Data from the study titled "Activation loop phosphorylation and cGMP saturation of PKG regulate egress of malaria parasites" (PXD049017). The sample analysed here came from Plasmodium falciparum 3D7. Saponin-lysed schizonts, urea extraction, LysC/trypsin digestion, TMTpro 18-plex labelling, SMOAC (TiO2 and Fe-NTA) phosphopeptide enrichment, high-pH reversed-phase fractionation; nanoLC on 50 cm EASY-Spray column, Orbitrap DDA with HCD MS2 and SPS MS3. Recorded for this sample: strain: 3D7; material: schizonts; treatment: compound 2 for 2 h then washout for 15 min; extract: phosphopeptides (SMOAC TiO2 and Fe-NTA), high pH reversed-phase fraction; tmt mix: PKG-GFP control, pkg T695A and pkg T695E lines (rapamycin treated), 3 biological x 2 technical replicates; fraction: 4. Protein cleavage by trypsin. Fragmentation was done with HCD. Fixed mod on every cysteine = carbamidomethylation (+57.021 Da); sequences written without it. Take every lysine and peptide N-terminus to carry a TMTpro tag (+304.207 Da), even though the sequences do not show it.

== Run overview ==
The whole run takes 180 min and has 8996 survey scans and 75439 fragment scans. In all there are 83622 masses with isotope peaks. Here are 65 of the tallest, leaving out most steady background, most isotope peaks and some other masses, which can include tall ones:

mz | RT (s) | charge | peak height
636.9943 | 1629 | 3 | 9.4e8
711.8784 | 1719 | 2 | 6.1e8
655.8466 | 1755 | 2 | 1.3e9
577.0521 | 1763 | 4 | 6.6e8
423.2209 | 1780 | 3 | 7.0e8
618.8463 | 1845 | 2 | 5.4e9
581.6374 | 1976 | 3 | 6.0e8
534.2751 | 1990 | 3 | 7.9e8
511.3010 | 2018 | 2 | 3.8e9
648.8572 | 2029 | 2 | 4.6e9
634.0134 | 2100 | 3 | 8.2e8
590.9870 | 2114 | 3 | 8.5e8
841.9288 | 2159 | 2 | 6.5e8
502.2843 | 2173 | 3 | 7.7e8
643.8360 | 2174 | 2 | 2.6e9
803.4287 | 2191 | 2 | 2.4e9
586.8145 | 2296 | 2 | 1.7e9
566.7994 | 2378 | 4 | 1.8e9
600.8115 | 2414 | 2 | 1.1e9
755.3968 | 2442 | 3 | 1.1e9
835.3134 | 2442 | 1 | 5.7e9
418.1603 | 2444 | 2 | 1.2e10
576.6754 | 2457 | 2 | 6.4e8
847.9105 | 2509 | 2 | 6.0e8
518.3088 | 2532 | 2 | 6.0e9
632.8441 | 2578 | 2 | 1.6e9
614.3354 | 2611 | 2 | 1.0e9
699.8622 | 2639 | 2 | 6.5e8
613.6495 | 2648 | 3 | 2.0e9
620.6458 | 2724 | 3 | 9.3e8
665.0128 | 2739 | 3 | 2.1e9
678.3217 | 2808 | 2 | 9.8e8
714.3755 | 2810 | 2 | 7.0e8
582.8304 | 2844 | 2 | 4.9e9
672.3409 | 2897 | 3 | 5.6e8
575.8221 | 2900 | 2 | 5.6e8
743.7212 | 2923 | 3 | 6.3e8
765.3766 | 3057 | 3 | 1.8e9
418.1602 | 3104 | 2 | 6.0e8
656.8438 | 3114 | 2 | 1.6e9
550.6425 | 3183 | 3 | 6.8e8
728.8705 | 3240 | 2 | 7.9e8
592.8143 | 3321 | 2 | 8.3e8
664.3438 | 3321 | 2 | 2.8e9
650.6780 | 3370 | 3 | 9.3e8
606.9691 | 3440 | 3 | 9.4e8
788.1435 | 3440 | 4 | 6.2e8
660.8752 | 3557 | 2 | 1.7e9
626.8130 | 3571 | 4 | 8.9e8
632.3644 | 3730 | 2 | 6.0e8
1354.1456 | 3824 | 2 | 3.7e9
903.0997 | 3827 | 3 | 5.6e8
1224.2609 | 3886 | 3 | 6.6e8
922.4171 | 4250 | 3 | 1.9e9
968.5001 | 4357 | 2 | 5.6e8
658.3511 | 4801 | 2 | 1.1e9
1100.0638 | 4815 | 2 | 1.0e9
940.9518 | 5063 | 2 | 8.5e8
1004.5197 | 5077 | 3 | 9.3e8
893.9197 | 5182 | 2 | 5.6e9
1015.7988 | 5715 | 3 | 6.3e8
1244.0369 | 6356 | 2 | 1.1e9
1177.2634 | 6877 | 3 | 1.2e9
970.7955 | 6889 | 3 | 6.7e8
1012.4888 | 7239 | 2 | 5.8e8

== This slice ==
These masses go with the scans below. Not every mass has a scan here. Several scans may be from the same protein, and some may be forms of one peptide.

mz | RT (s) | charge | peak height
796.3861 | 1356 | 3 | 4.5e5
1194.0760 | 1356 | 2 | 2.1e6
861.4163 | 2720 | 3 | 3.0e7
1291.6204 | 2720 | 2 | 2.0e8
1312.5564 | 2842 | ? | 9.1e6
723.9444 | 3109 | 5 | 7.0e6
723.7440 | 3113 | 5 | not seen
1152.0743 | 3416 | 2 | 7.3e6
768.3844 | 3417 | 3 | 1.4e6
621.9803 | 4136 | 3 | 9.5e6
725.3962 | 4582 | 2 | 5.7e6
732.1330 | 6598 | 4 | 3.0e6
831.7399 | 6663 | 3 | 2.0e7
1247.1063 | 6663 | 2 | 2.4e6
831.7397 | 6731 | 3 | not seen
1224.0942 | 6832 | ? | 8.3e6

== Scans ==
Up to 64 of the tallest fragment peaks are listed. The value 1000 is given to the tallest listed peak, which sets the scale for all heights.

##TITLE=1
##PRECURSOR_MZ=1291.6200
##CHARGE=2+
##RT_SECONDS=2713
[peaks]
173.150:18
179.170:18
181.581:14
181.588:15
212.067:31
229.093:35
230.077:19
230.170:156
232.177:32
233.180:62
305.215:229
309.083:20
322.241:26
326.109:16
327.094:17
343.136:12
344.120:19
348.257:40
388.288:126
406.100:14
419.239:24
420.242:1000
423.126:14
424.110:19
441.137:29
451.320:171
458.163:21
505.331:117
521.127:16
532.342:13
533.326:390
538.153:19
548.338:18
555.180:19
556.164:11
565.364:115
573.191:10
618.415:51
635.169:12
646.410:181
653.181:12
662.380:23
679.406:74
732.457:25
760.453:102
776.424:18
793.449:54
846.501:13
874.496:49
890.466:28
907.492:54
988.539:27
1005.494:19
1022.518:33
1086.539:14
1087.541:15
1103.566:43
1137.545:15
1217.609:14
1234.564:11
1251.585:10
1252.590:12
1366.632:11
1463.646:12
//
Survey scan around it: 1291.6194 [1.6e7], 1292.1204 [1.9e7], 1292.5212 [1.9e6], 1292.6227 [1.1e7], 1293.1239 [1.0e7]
Leading candidate: DIINNNDNNNDDNNNNK, probability 99%
Annotation:
229.093 → internal NN
230.077 → internal ND
305.215 → cleaved tag
343.136 → internal NNN
344.120 → internal NND
420.242 → b_1
451.320 → y_1
458.163 → internal NNND
505.331 → a_2
533.326 → b_2
548.338 → y_2-NH3
565.364 → y_2
618.415 → a_3
646.410 → b_3
662.380 → y_3-NH3
679.406 → y_3
732.457 → a_4
760.453 → b_4
776.424 → y_4-NH3
793.449 → y_4
846.501 → a_5
874.496 → b_5
890.466 → y_5-NH3
907.492 → y_5
988.539 → b_6
1005.494 → y_6-NH3
1022.518 → y_6
1086.539 → b_7-NH3
1087.541 → b_7-NH3 isotope
1103.566 → b_7
1137.545 → y_7
1217.609 → b_8
1234.564 → y_8-NH3
1251.585 → y_8
1252.590 → y_8 isotope

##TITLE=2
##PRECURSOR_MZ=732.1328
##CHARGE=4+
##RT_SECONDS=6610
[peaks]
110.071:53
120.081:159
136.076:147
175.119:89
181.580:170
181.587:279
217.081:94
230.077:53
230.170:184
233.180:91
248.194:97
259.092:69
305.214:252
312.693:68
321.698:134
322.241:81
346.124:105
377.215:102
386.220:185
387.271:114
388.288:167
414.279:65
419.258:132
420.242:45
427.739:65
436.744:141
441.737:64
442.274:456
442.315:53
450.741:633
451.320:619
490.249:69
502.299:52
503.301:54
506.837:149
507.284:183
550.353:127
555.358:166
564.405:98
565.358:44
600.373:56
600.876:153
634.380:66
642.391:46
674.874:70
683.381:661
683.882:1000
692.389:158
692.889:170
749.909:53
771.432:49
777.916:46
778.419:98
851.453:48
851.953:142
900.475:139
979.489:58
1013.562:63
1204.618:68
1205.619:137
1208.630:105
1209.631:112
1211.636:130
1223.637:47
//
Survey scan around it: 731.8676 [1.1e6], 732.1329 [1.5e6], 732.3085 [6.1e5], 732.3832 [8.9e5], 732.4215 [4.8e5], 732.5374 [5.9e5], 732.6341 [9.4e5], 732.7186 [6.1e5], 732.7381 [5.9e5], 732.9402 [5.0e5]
Leading candidate: HISEELLFGDDS[+79.9663]ADEKK, probability 99%
Annotation:
110.071 → imm. H
120.081 → imm. F
217.081 → internal SE
259.092 → internal EE
305.214 → cleaved tag
312.693 → b_3-H2O 2+
321.698 → b_3 2+
346.124 → internal SEE
377.215 → b_4-H2O 2+
386.220 → b_4 2+
414.279 → a_1
441.737 → b_5-H2O 2+
442.274 → b_1
442.315 → y_2 2+
450.741 → b_5 2+
451.320 → y_1
506.837 → y_3 2+
507.284 → b_6 2+
555.358 → b_2
634.380 → y_6-H3PO4 2+
642.391 → b_3
771.432 → b_4
777.916 → y_9-H3PO4 2+
851.453 → y_10-H3PO4 2+
900.475 → b_5
1013.562 → b_6

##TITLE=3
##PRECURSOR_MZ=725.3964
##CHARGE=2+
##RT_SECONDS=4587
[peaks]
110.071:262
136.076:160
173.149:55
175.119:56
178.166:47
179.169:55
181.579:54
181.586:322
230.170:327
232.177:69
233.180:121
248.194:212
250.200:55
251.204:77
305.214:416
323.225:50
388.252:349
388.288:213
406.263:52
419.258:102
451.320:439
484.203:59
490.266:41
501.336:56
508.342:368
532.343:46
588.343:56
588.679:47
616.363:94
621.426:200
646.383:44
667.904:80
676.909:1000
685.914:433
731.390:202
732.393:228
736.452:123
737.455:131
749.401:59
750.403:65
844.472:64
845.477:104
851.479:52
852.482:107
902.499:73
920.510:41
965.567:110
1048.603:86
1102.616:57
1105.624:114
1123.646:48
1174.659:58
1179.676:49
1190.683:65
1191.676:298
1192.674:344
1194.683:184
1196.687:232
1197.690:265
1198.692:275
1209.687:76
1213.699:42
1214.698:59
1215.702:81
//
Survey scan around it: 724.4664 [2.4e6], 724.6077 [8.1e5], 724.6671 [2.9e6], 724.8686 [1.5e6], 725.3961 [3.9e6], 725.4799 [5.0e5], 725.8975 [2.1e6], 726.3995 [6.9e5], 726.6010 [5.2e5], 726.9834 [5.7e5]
Leading candidate: T[+79.9663]IDDIGK, probability 85%; else T[+79.9663]LDDIGK, probability 10%
Annotation (top candidate):
305.214 → cleaved tag
451.320 → y_1
501.336 → b_2-H3PO4
508.342 → y_2
616.363 → b_3-H3PO4
621.426 → y_3
731.390 → b_4-H3PO4
736.452 → y_4
844.472 → b_5-H3PO4
851.479 → y_5

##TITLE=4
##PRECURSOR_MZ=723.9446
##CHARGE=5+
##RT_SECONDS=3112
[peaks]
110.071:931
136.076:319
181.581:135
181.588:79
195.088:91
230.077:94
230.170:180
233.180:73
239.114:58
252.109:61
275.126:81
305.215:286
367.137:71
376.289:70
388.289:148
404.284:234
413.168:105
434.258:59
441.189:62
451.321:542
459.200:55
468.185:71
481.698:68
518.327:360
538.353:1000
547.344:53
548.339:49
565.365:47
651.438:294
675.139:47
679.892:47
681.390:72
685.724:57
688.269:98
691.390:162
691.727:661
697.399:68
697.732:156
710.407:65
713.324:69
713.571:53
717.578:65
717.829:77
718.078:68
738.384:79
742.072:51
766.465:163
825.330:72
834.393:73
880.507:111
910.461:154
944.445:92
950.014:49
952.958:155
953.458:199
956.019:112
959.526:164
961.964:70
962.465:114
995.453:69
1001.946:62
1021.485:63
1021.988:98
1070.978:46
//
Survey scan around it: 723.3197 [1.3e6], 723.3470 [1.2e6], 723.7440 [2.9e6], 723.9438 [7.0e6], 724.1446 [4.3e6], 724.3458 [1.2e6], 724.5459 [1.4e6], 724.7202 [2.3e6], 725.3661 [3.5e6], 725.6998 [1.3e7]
Leading candidate: VNYNDSINRS[+79.9663]PNEDHHGYTHNDLSK selected as M+1, probability 70%; else VNYNDS[+79.9663]INRSPNEDHHGYTHNDLSK selected as M+1, probability 30%
Annotation (top candidate):
110.071 → imm. H
136.076 → imm. Y
195.088 → internal HG
230.077 → internal ND
239.114 → internal TH
252.109 → internal HN
275.126 → internal HH
305.215 → cleaved tag
367.137 → internal HND
376.289 → a_1
404.284 → b_1
451.321 → y_1
459.200 → internal HGYT
468.185 → internal THND
518.327 → b_2
538.353 → y_2
651.438 → y_3
681.390 → b_3
738.384 → y_10 2+
766.465 → y_4
880.507 → y_5
910.461 → b_5
952.958 → b_14-H3PO4 2+
953.458 → b_14-H3PO4 2+ isotope
1001.946 → b_14 2+
1021.485 → b_15-H3PO4 2+
1021.988 → b_15-H3PO4 2+ isotope

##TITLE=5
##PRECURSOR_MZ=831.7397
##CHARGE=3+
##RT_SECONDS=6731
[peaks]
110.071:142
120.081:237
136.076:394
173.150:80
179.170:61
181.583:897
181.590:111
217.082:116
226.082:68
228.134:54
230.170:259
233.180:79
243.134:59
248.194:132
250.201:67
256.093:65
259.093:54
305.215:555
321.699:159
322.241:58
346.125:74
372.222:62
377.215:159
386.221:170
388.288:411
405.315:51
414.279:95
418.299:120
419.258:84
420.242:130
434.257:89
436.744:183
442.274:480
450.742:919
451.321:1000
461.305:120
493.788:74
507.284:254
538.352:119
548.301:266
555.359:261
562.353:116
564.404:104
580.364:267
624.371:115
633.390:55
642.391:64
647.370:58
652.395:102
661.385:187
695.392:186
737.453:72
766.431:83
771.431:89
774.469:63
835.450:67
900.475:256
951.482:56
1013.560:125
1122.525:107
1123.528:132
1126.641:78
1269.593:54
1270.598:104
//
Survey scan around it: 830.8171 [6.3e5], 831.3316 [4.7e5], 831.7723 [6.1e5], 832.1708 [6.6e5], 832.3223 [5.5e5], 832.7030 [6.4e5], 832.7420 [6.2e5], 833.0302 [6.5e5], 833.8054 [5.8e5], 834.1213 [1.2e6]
Compared with scan 2, this peptide measures about 432.30 Da lighter. Shared peaks include that scan's b_3 2+, b_4, b_4 2+, b_5, b_5 2+, b_6, b_6 2+ and y_1.
Leading candidate: HISEELLFGDDS[+79.9663]ADEK, probability 99%
Annotation:
110.071 → imm. H
120.081 → imm. F
217.082 → internal SE
243.134 → internal EL
259.093 → internal EE
305.215 → cleaved tag
321.699 → b_3 2+
346.125 → internal SEE
377.215 → b_4-H2O 2+
386.221 → b_4 2+
414.279 → a_1
442.274 → b_1
450.742 → b_5 2+
451.321 → y_1
507.284 → b_6 2+
555.359 → b_2
562.353 → y_2-H2O
580.364 → y_2
642.391 → b_3
695.392 → y_3
766.431 → y_4
771.431 → b_4
835.450 → y_5-H3PO4
900.475 → b_5
1013.560 → b_6
1122.525 → y_8-H3PO4
1123.528 → y_8-H3PO4 isotope
1126.641 → b_7
1269.593 → y_9-H3PO4

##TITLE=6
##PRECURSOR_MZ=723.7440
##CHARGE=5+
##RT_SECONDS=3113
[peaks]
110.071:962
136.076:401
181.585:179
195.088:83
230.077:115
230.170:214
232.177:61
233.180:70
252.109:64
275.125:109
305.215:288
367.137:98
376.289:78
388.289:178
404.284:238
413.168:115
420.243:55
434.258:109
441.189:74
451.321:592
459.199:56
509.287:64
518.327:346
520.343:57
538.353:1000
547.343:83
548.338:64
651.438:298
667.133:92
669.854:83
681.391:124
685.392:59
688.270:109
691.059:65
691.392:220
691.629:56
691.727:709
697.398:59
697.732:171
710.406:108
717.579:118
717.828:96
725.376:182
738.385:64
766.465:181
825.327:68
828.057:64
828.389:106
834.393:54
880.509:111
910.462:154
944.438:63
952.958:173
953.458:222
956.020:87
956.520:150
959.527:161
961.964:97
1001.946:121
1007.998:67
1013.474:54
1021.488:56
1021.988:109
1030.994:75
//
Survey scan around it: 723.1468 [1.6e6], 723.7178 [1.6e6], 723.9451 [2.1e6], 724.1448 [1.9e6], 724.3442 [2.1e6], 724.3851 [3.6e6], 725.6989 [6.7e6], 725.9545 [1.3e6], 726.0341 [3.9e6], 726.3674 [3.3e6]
Leading candidate: VNYNDSINRS[+79.9663]PNEDHHGYTHNDLSK, probability 80%; else VNYNDS[+79.9663]INRSPNEDHHGYTHNDLSK, probability 15%
Annotation (top candidate):
110.071 → imm. H
136.076 → imm. Y
195.088 → internal HG
230.077 → internal ND
252.109 → internal HN
275.125 → internal HH
305.215 → cleaved tag
367.137 → internal HND
376.289 → a_1
404.284 → b_1
451.321 → y_1
459.199 → internal HGYT
509.287 → y_6 2+
518.327 → b_2
520.343 → y_2-H2O
538.353 → y_2
651.438 → y_3
669.854 → y_9 2+
681.391 → b_3
725.376 → b_10-H3PO4 2+
738.385 → y_10 2+
766.465 → y_4
880.509 → y_5
910.462 → b_5
944.438 → b_13 2+
952.958 → b_14-H3PO4 2+
953.458 → b_14-H3PO4 2+ isotope
1001.946 → b_14 2+
1021.488 → b_15-H3PO4 2+
1021.988 → b_15-H3PO4 2+ isotope

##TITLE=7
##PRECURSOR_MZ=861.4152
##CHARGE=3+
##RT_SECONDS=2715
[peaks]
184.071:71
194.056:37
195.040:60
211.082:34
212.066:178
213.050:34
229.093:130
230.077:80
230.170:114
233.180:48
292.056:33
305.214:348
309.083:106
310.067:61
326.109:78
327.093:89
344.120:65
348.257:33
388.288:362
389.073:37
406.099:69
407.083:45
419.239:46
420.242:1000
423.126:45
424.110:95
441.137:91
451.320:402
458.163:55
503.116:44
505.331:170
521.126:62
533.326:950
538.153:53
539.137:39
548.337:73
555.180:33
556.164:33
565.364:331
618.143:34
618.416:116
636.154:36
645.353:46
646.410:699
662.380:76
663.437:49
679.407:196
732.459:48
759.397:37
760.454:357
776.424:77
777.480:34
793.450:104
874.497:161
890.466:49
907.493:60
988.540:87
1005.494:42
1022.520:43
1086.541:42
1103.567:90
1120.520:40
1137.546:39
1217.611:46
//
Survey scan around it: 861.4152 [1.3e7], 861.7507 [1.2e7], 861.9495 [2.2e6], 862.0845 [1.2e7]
The same neutral mass as scan 1, in a different charge state and at about the same time. Recurring here: that scan's b_8, y_1, y_2, y_3, y_4, y_5, y_6 and y_7.
Leading candidate: DIINNNDNNNDDNNNNK, probability 99%
Annotation:
229.093 → internal NN
230.077 → internal ND
305.214 → cleaved tag
344.120 → internal NND
420.242 → b_1
451.320 → y_1
458.163 → internal NNND
505.331 → a_2
533.326 → b_2
548.337 → y_2-NH3
565.364 → y_2
618.416 → a_3
646.410 → b_3
662.380 → y_3-NH3
679.407 → y_3
732.459 → a_4
760.454 → b_4
776.424 → y_4-NH3
793.450 → y_4
874.497 → b_5
890.466 → y_5-NH3
907.493 → y_5
988.540 → b_6
1005.494 → y_6-NH3
1022.520 → y_6
1086.541 → b_7-NH3
1103.567 → b_7
1120.520 → y_7-NH3
1137.546 → y_7
1217.611 → b_8

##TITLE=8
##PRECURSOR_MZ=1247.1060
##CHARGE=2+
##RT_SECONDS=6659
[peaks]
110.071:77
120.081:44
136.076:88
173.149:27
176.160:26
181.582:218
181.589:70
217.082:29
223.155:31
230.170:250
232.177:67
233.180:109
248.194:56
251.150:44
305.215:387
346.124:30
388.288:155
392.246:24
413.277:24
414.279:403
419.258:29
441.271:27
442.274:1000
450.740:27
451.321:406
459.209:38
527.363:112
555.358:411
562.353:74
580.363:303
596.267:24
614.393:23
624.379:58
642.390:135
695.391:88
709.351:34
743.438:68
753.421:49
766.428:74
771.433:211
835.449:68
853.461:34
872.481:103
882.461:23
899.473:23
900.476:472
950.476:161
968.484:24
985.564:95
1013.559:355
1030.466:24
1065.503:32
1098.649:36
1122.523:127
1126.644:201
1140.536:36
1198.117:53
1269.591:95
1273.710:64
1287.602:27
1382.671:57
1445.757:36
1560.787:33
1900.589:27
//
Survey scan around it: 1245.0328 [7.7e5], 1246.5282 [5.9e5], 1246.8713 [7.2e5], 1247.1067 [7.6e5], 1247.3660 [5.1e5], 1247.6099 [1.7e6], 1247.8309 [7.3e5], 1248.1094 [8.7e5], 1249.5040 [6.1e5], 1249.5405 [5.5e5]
Same neutral mass as scan 5, in a different charge state. Recurring here: scan 5's b_4, b_5, b_6, b_7, y_1, y_2, y_3 and y_4.
Leading candidate: HISEELLFGDDS[+79.9663]ADEK, probability 99%
Annotation:
110.071 → imm. H
120.081 → imm. F
217.082 → internal SE
305.215 → cleaved tag
346.124 → internal SEE
414.279 → a_1
442.274 → b_1
451.321 → y_1
459.209 → internal ISEE
527.363 → a_2
555.358 → b_2
562.353 → y_2-H2O
580.363 → y_2
614.393 → a_3
624.379 → b_3-H2O
642.390 → b_3
695.391 → y_3
743.438 → a_4
753.421 → b_4-H2O
766.428 → y_4
771.433 → b_4
835.449 → y_5-H3PO4
872.481 → a_5
882.461 → b_5-H2O
900.476 → b_5
950.476 → y_6-H3PO4
985.564 → a_6
1013.559 → b_6
1065.503 → y_7-H3PO4
1098.649 → a_7
1122.523 → y_8-H3PO4
1126.644 → b_7
1198.117 → prec-H3PO4 2+
1269.591 → y_9-H3PO4
1273.710 → b_8
1382.671 → y_10-H3PO4
1445.757 → b_10
1560.787 → b_11

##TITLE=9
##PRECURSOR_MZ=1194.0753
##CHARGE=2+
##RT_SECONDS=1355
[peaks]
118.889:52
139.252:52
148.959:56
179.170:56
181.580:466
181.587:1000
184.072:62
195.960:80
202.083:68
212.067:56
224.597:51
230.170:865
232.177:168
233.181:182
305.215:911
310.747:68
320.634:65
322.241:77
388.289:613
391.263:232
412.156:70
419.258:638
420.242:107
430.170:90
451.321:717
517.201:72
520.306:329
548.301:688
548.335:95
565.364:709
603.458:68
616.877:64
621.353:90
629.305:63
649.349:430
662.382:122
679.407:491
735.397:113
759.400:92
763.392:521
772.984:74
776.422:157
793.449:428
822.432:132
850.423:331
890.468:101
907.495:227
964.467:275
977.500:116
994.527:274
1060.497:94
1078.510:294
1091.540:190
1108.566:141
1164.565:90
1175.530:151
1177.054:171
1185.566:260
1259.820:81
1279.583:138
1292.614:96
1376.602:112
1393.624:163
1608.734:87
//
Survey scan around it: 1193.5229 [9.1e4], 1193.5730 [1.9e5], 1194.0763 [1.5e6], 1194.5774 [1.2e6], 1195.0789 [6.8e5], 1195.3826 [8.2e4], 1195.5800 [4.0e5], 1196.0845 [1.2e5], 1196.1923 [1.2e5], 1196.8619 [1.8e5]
Leading candidate: NETNSNNNSNSNNNNK, probability 99%
Annotation:
184.072 → internal NS-H2O
202.083 → internal NS
305.215 → cleaved tag
391.263 → a_1
419.258 → b_1
430.170 → internal NSNN
451.321 → y_1
520.306 → a_2
548.301 → b_2
548.335 → y_2-NH3
565.364 → y_2
621.353 → a_3
649.349 → b_3
662.382 → y_3-NH3
679.407 → y_3
735.397 → a_4
763.392 → b_4
776.422 → y_4-NH3
793.449 → y_4
822.432 → a_5
850.423 → b_5
890.468 → y_5-NH3
907.495 → y_5
964.467 → b_6
977.500 → y_6-NH3
994.527 → y_6
1060.497 → b_7-H2O
1078.510 → b_7
1091.540 → y_7-NH3
1108.566 → y_7
1175.530 → b_8-NH3
1185.566 → prec-NH3 2+
1279.583 → b_9
1292.614 → y_9-NH3
1376.602 → b_10-NH3
1393.624 → b_10

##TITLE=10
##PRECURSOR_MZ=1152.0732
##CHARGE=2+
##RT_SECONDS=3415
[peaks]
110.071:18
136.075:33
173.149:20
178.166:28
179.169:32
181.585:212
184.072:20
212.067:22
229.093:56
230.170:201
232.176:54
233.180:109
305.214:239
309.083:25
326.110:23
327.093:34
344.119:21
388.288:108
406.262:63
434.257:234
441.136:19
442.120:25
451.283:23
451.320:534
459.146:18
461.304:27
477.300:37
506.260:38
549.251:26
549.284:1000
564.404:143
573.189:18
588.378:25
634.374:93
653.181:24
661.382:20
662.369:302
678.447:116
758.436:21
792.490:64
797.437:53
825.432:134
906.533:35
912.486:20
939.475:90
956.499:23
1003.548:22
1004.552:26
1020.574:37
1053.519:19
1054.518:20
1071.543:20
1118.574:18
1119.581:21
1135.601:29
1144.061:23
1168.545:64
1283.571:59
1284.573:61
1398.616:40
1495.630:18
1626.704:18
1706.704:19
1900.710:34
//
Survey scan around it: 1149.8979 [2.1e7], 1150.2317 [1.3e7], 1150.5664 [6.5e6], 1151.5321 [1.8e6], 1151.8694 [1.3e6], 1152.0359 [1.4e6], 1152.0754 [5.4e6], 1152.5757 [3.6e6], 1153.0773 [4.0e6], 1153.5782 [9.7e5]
Leading candidate: EDIYNNDDNNNNIK, probability 99%
Annotation:
136.075 → imm. Y
229.093 → internal NN
305.214 → cleaved tag
344.119 → internal NND
406.262 → a_1
434.257 → b_1
451.320 → y_1
459.146 → internal NNDD
549.284 → b_2
564.404 → y_2
634.374 → a_3
662.369 → b_3
678.447 → y_3
792.490 → y_4
797.437 → a_4
825.432 → b_4
906.533 → y_5
939.475 → b_5
1003.548 → y_6-NH3
1004.552 → y_6-NH3 isotope
1020.574 → y_6
1053.519 → b_6
1054.518 → b_6 isotope
1118.574 → y_7-NH3
1119.581 → y_7-NH3 isotope
1135.601 → y_7
1168.545 → b_7
1283.571 → b_8
1284.573 → b_8 isotope

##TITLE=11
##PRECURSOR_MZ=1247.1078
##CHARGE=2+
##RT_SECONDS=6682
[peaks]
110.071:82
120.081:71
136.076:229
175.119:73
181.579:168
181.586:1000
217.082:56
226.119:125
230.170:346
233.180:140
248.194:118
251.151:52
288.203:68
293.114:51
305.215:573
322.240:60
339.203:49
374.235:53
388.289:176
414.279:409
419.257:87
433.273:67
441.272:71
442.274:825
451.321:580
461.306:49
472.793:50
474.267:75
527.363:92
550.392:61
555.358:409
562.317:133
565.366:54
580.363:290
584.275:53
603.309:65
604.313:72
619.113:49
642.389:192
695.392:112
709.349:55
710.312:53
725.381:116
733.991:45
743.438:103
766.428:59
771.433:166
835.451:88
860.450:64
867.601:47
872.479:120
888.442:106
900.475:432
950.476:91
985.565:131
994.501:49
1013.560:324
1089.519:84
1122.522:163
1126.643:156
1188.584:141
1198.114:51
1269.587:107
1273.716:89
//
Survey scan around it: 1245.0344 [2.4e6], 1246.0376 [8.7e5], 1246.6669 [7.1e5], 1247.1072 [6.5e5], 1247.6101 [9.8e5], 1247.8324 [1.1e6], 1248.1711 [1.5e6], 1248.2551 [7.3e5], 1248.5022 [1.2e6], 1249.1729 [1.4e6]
The same precursor as scan 8 and at about the same time. The peaks in common include scan 8's b_5, b_6, b_7, b_8, y_1, y_2, y_3 and y_4.
Leading candidate: HISEELLFGDDS[+79.9663]ADEK, probability 99%
Annotation:
110.071 → imm. H
120.081 → imm. F
217.082 → internal SE
305.215 → cleaved tag
414.279 → a_1
442.274 → b_1
451.321 → y_1
527.363 → a_2
555.358 → b_2
580.363 → y_2
642.389 → b_3
695.392 → y_3
743.438 → a_4
766.428 → y_4
771.433 → b_4
835.451 → y_5-H3PO4
872.479 → a_5
900.475 → b_5
950.476 → y_6-H3PO4
985.565 → a_6
1013.560 → b_6
1122.522 → y_8-H3PO4
1126.643 → b_7
1198.114 → prec-H3PO4 2+
1269.587 → y_9-H3PO4
1273.716 → b_8

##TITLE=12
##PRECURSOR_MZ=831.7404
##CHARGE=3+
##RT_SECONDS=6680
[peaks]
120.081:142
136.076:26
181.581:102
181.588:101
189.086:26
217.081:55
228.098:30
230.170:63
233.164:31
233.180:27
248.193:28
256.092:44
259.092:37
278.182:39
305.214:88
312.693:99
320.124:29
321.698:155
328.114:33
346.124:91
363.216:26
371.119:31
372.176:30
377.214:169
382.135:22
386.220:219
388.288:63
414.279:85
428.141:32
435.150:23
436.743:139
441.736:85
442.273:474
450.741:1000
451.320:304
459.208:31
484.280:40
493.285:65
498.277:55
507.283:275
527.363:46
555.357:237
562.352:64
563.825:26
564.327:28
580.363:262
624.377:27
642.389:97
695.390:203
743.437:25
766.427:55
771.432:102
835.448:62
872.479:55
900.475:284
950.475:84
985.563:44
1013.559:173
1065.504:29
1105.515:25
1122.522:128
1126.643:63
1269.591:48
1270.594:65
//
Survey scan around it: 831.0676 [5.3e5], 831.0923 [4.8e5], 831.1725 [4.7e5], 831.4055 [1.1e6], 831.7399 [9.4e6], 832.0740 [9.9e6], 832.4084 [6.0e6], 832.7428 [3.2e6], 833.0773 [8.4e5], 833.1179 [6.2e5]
Same neutral mass as scan 11, at another charge and at about the same time. Recurring here: scan 11's b_4, b_5, b_6, b_7, y_1, y_2, y_3 and y_4.
Leading candidate: HISEELLFGDDS[+79.9663]ADEK, probability 99%
Annotation:
120.081 → imm. F
189.086 → internal SE-CO
217.081 → internal SE
259.092 → internal EE
278.182 → b_2 2+
305.214 → cleaved tag
312.693 → b_3-H2O 2+
320.124 → internal FGD
321.698 → b_3 2+
328.114 → internal SEE-H2O
346.124 → internal SEE
372.176 → internal EEL
377.214 → b_4-H2O 2+
386.220 → b_4 2+
414.279 → a_1
435.150 → internal FGDD
441.736 → b_5-H2O 2+
442.273 → b_1
450.741 → b_5 2+
451.320 → y_1
459.208 → internal ISEE
498.277 → b_6-H2O 2+
507.283 → b_6 2+
527.363 → a_2
555.357 → b_2
562.352 → y_2-H2O
563.825 → b_7 2+
564.327 → b_7 2+ isotope
580.363 → y_2
624.377 → b_3-H2O
642.389 → b_3
695.390 → y_3
743.437 → a_4
766.427 → y_4
771.432 → b_4
835.448 → y_5-H3PO4
872.479 → a_5
900.475 → b_5
950.475 → y_6-H3PO4
985.563 → a_6
1013.559 → b_6
1065.504 → y_7-H3PO4
1122.522 → y_8-H3PO4
1126.643 → b_7
1269.591 → y_9-H3PO4
1270.594 → y_9-H3PO4 isotope

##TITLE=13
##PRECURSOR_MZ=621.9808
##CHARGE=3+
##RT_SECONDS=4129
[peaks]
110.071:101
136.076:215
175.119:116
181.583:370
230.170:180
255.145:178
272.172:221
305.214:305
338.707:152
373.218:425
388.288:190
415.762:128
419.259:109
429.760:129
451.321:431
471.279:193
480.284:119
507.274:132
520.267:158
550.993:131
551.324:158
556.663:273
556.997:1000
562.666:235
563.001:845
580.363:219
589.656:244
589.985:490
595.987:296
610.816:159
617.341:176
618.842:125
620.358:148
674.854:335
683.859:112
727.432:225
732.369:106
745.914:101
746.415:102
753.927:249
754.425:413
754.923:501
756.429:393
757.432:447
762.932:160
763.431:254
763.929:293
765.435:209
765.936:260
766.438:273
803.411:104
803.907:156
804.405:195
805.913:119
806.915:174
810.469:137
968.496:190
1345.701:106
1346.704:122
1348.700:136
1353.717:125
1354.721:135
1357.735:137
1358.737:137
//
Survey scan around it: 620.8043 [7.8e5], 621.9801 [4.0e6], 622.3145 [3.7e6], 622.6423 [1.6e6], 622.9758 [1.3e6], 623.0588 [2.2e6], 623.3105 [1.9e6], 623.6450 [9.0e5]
Leading candidate: NTRS[+79.9663]LT[+79.9663]FEK, probability 85%; else something else, probability 15%
Annotation:
305.214 → cleaved tag
338.707 → b_3 2+
373.218 → b_4-H3PO4 2+
419.259 → b_1
429.760 → b_5-H3PO4 2+
451.321 → y_1
520.267 → b_6-H3PO4 2+
580.363 → y_2
727.432 → y_3
810.469 → y_4-H3PO4

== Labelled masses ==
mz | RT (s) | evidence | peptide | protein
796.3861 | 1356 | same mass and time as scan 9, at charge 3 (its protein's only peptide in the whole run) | NETNSNNNSNSNNNNK | 25S rRNA (uridine-N(3))-methyltransferase BMT5-like domain-containing protein (Q8I1T7) (rests on one peptide)
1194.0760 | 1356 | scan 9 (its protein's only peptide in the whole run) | NETNSNNNSNSNNNNK | 25S rRNA (uridine-N(3))-methyltransferase BMT5-like domain-containing protein (Q8I1T7) (rests on one peptide)
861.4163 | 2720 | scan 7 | DIINNNDNNNDDNNNNK | Vacuolar protein sorting-associated protein 35 (Q8IIQ6)
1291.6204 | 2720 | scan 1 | DIINNNDNNNDDNNNNK | Vacuolar protein sorting-associated protein 35 (Q8IIQ6)
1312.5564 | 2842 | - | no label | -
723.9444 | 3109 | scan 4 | VNYNDSINRS[+79.9663]PNEDHHGYTHNDLSK selected as M+1 (site uncertain) | Vacuolar protein sorting-associated protein 35 (Q8IIQ6)
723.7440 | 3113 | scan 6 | VNYNDSINRS[+79.9663]PNEDHHGYTHNDLSK (site uncertain) | Vacuolar protein sorting-associated protein 35 (Q8IIQ6)
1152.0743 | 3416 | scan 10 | EDIYNNDDNNNNIK | HP12 protein homolog, putative (Q8ILD4)
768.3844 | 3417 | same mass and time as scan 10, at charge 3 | EDIYNNDDNNNNIK | HP12 protein homolog, putative (Q8ILD4)
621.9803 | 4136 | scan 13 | NTRS[+79.9663]LT[+79.9663]FEK | HP12 protein homolog, putative (Q8ILD4)
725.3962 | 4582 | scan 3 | T[+79.9663]IDDIGK | Pre-mRNA-splicing factor CWC22, putative (Q8I540)
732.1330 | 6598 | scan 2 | HISEELLFGDDS[+79.9663]ADEKK | Pre-mRNA-splicing factor CWC22, putative (Q8I540)
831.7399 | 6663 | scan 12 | HISEELLFGDDS[+79.9663]ADEK | Pre-mRNA-splicing factor CWC22, putative (Q8I540)
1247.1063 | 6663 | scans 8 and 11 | HISEELLFGDDS[+79.9663]ADEK | Pre-mRNA-splicing factor CWC22, putative (Q8I540)
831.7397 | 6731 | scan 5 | HISEELLFGDDS[+79.9663]ADEK | Pre-mRNA-splicing factor CWC22, putative (Q8I540)
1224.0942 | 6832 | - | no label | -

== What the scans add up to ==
- Scans 1, 4, 6 and 7: 2 peptides of Vacuolar protein sorting-associated protein 35 (PF3D7_1110500, Q8IIQ6). These scans cover residues 367-391 and 396-412 of its 1050 residues.
- Scans 2, 3, 5, 8, 11 and 12: 3 peptides of Pre-mRNA-splicing factor CWC22, putative (PF3D7_1238300, Q8I540). These scans cover residues 396-402 and 677-693 of its 967 residues.
- Scans 10 and 13: 2 peptides of HP12 protein homolog, putative (PF3D7_1432800, Q8ILD4). These scans cover residues 236-244 and 580-593 of its 733 residues.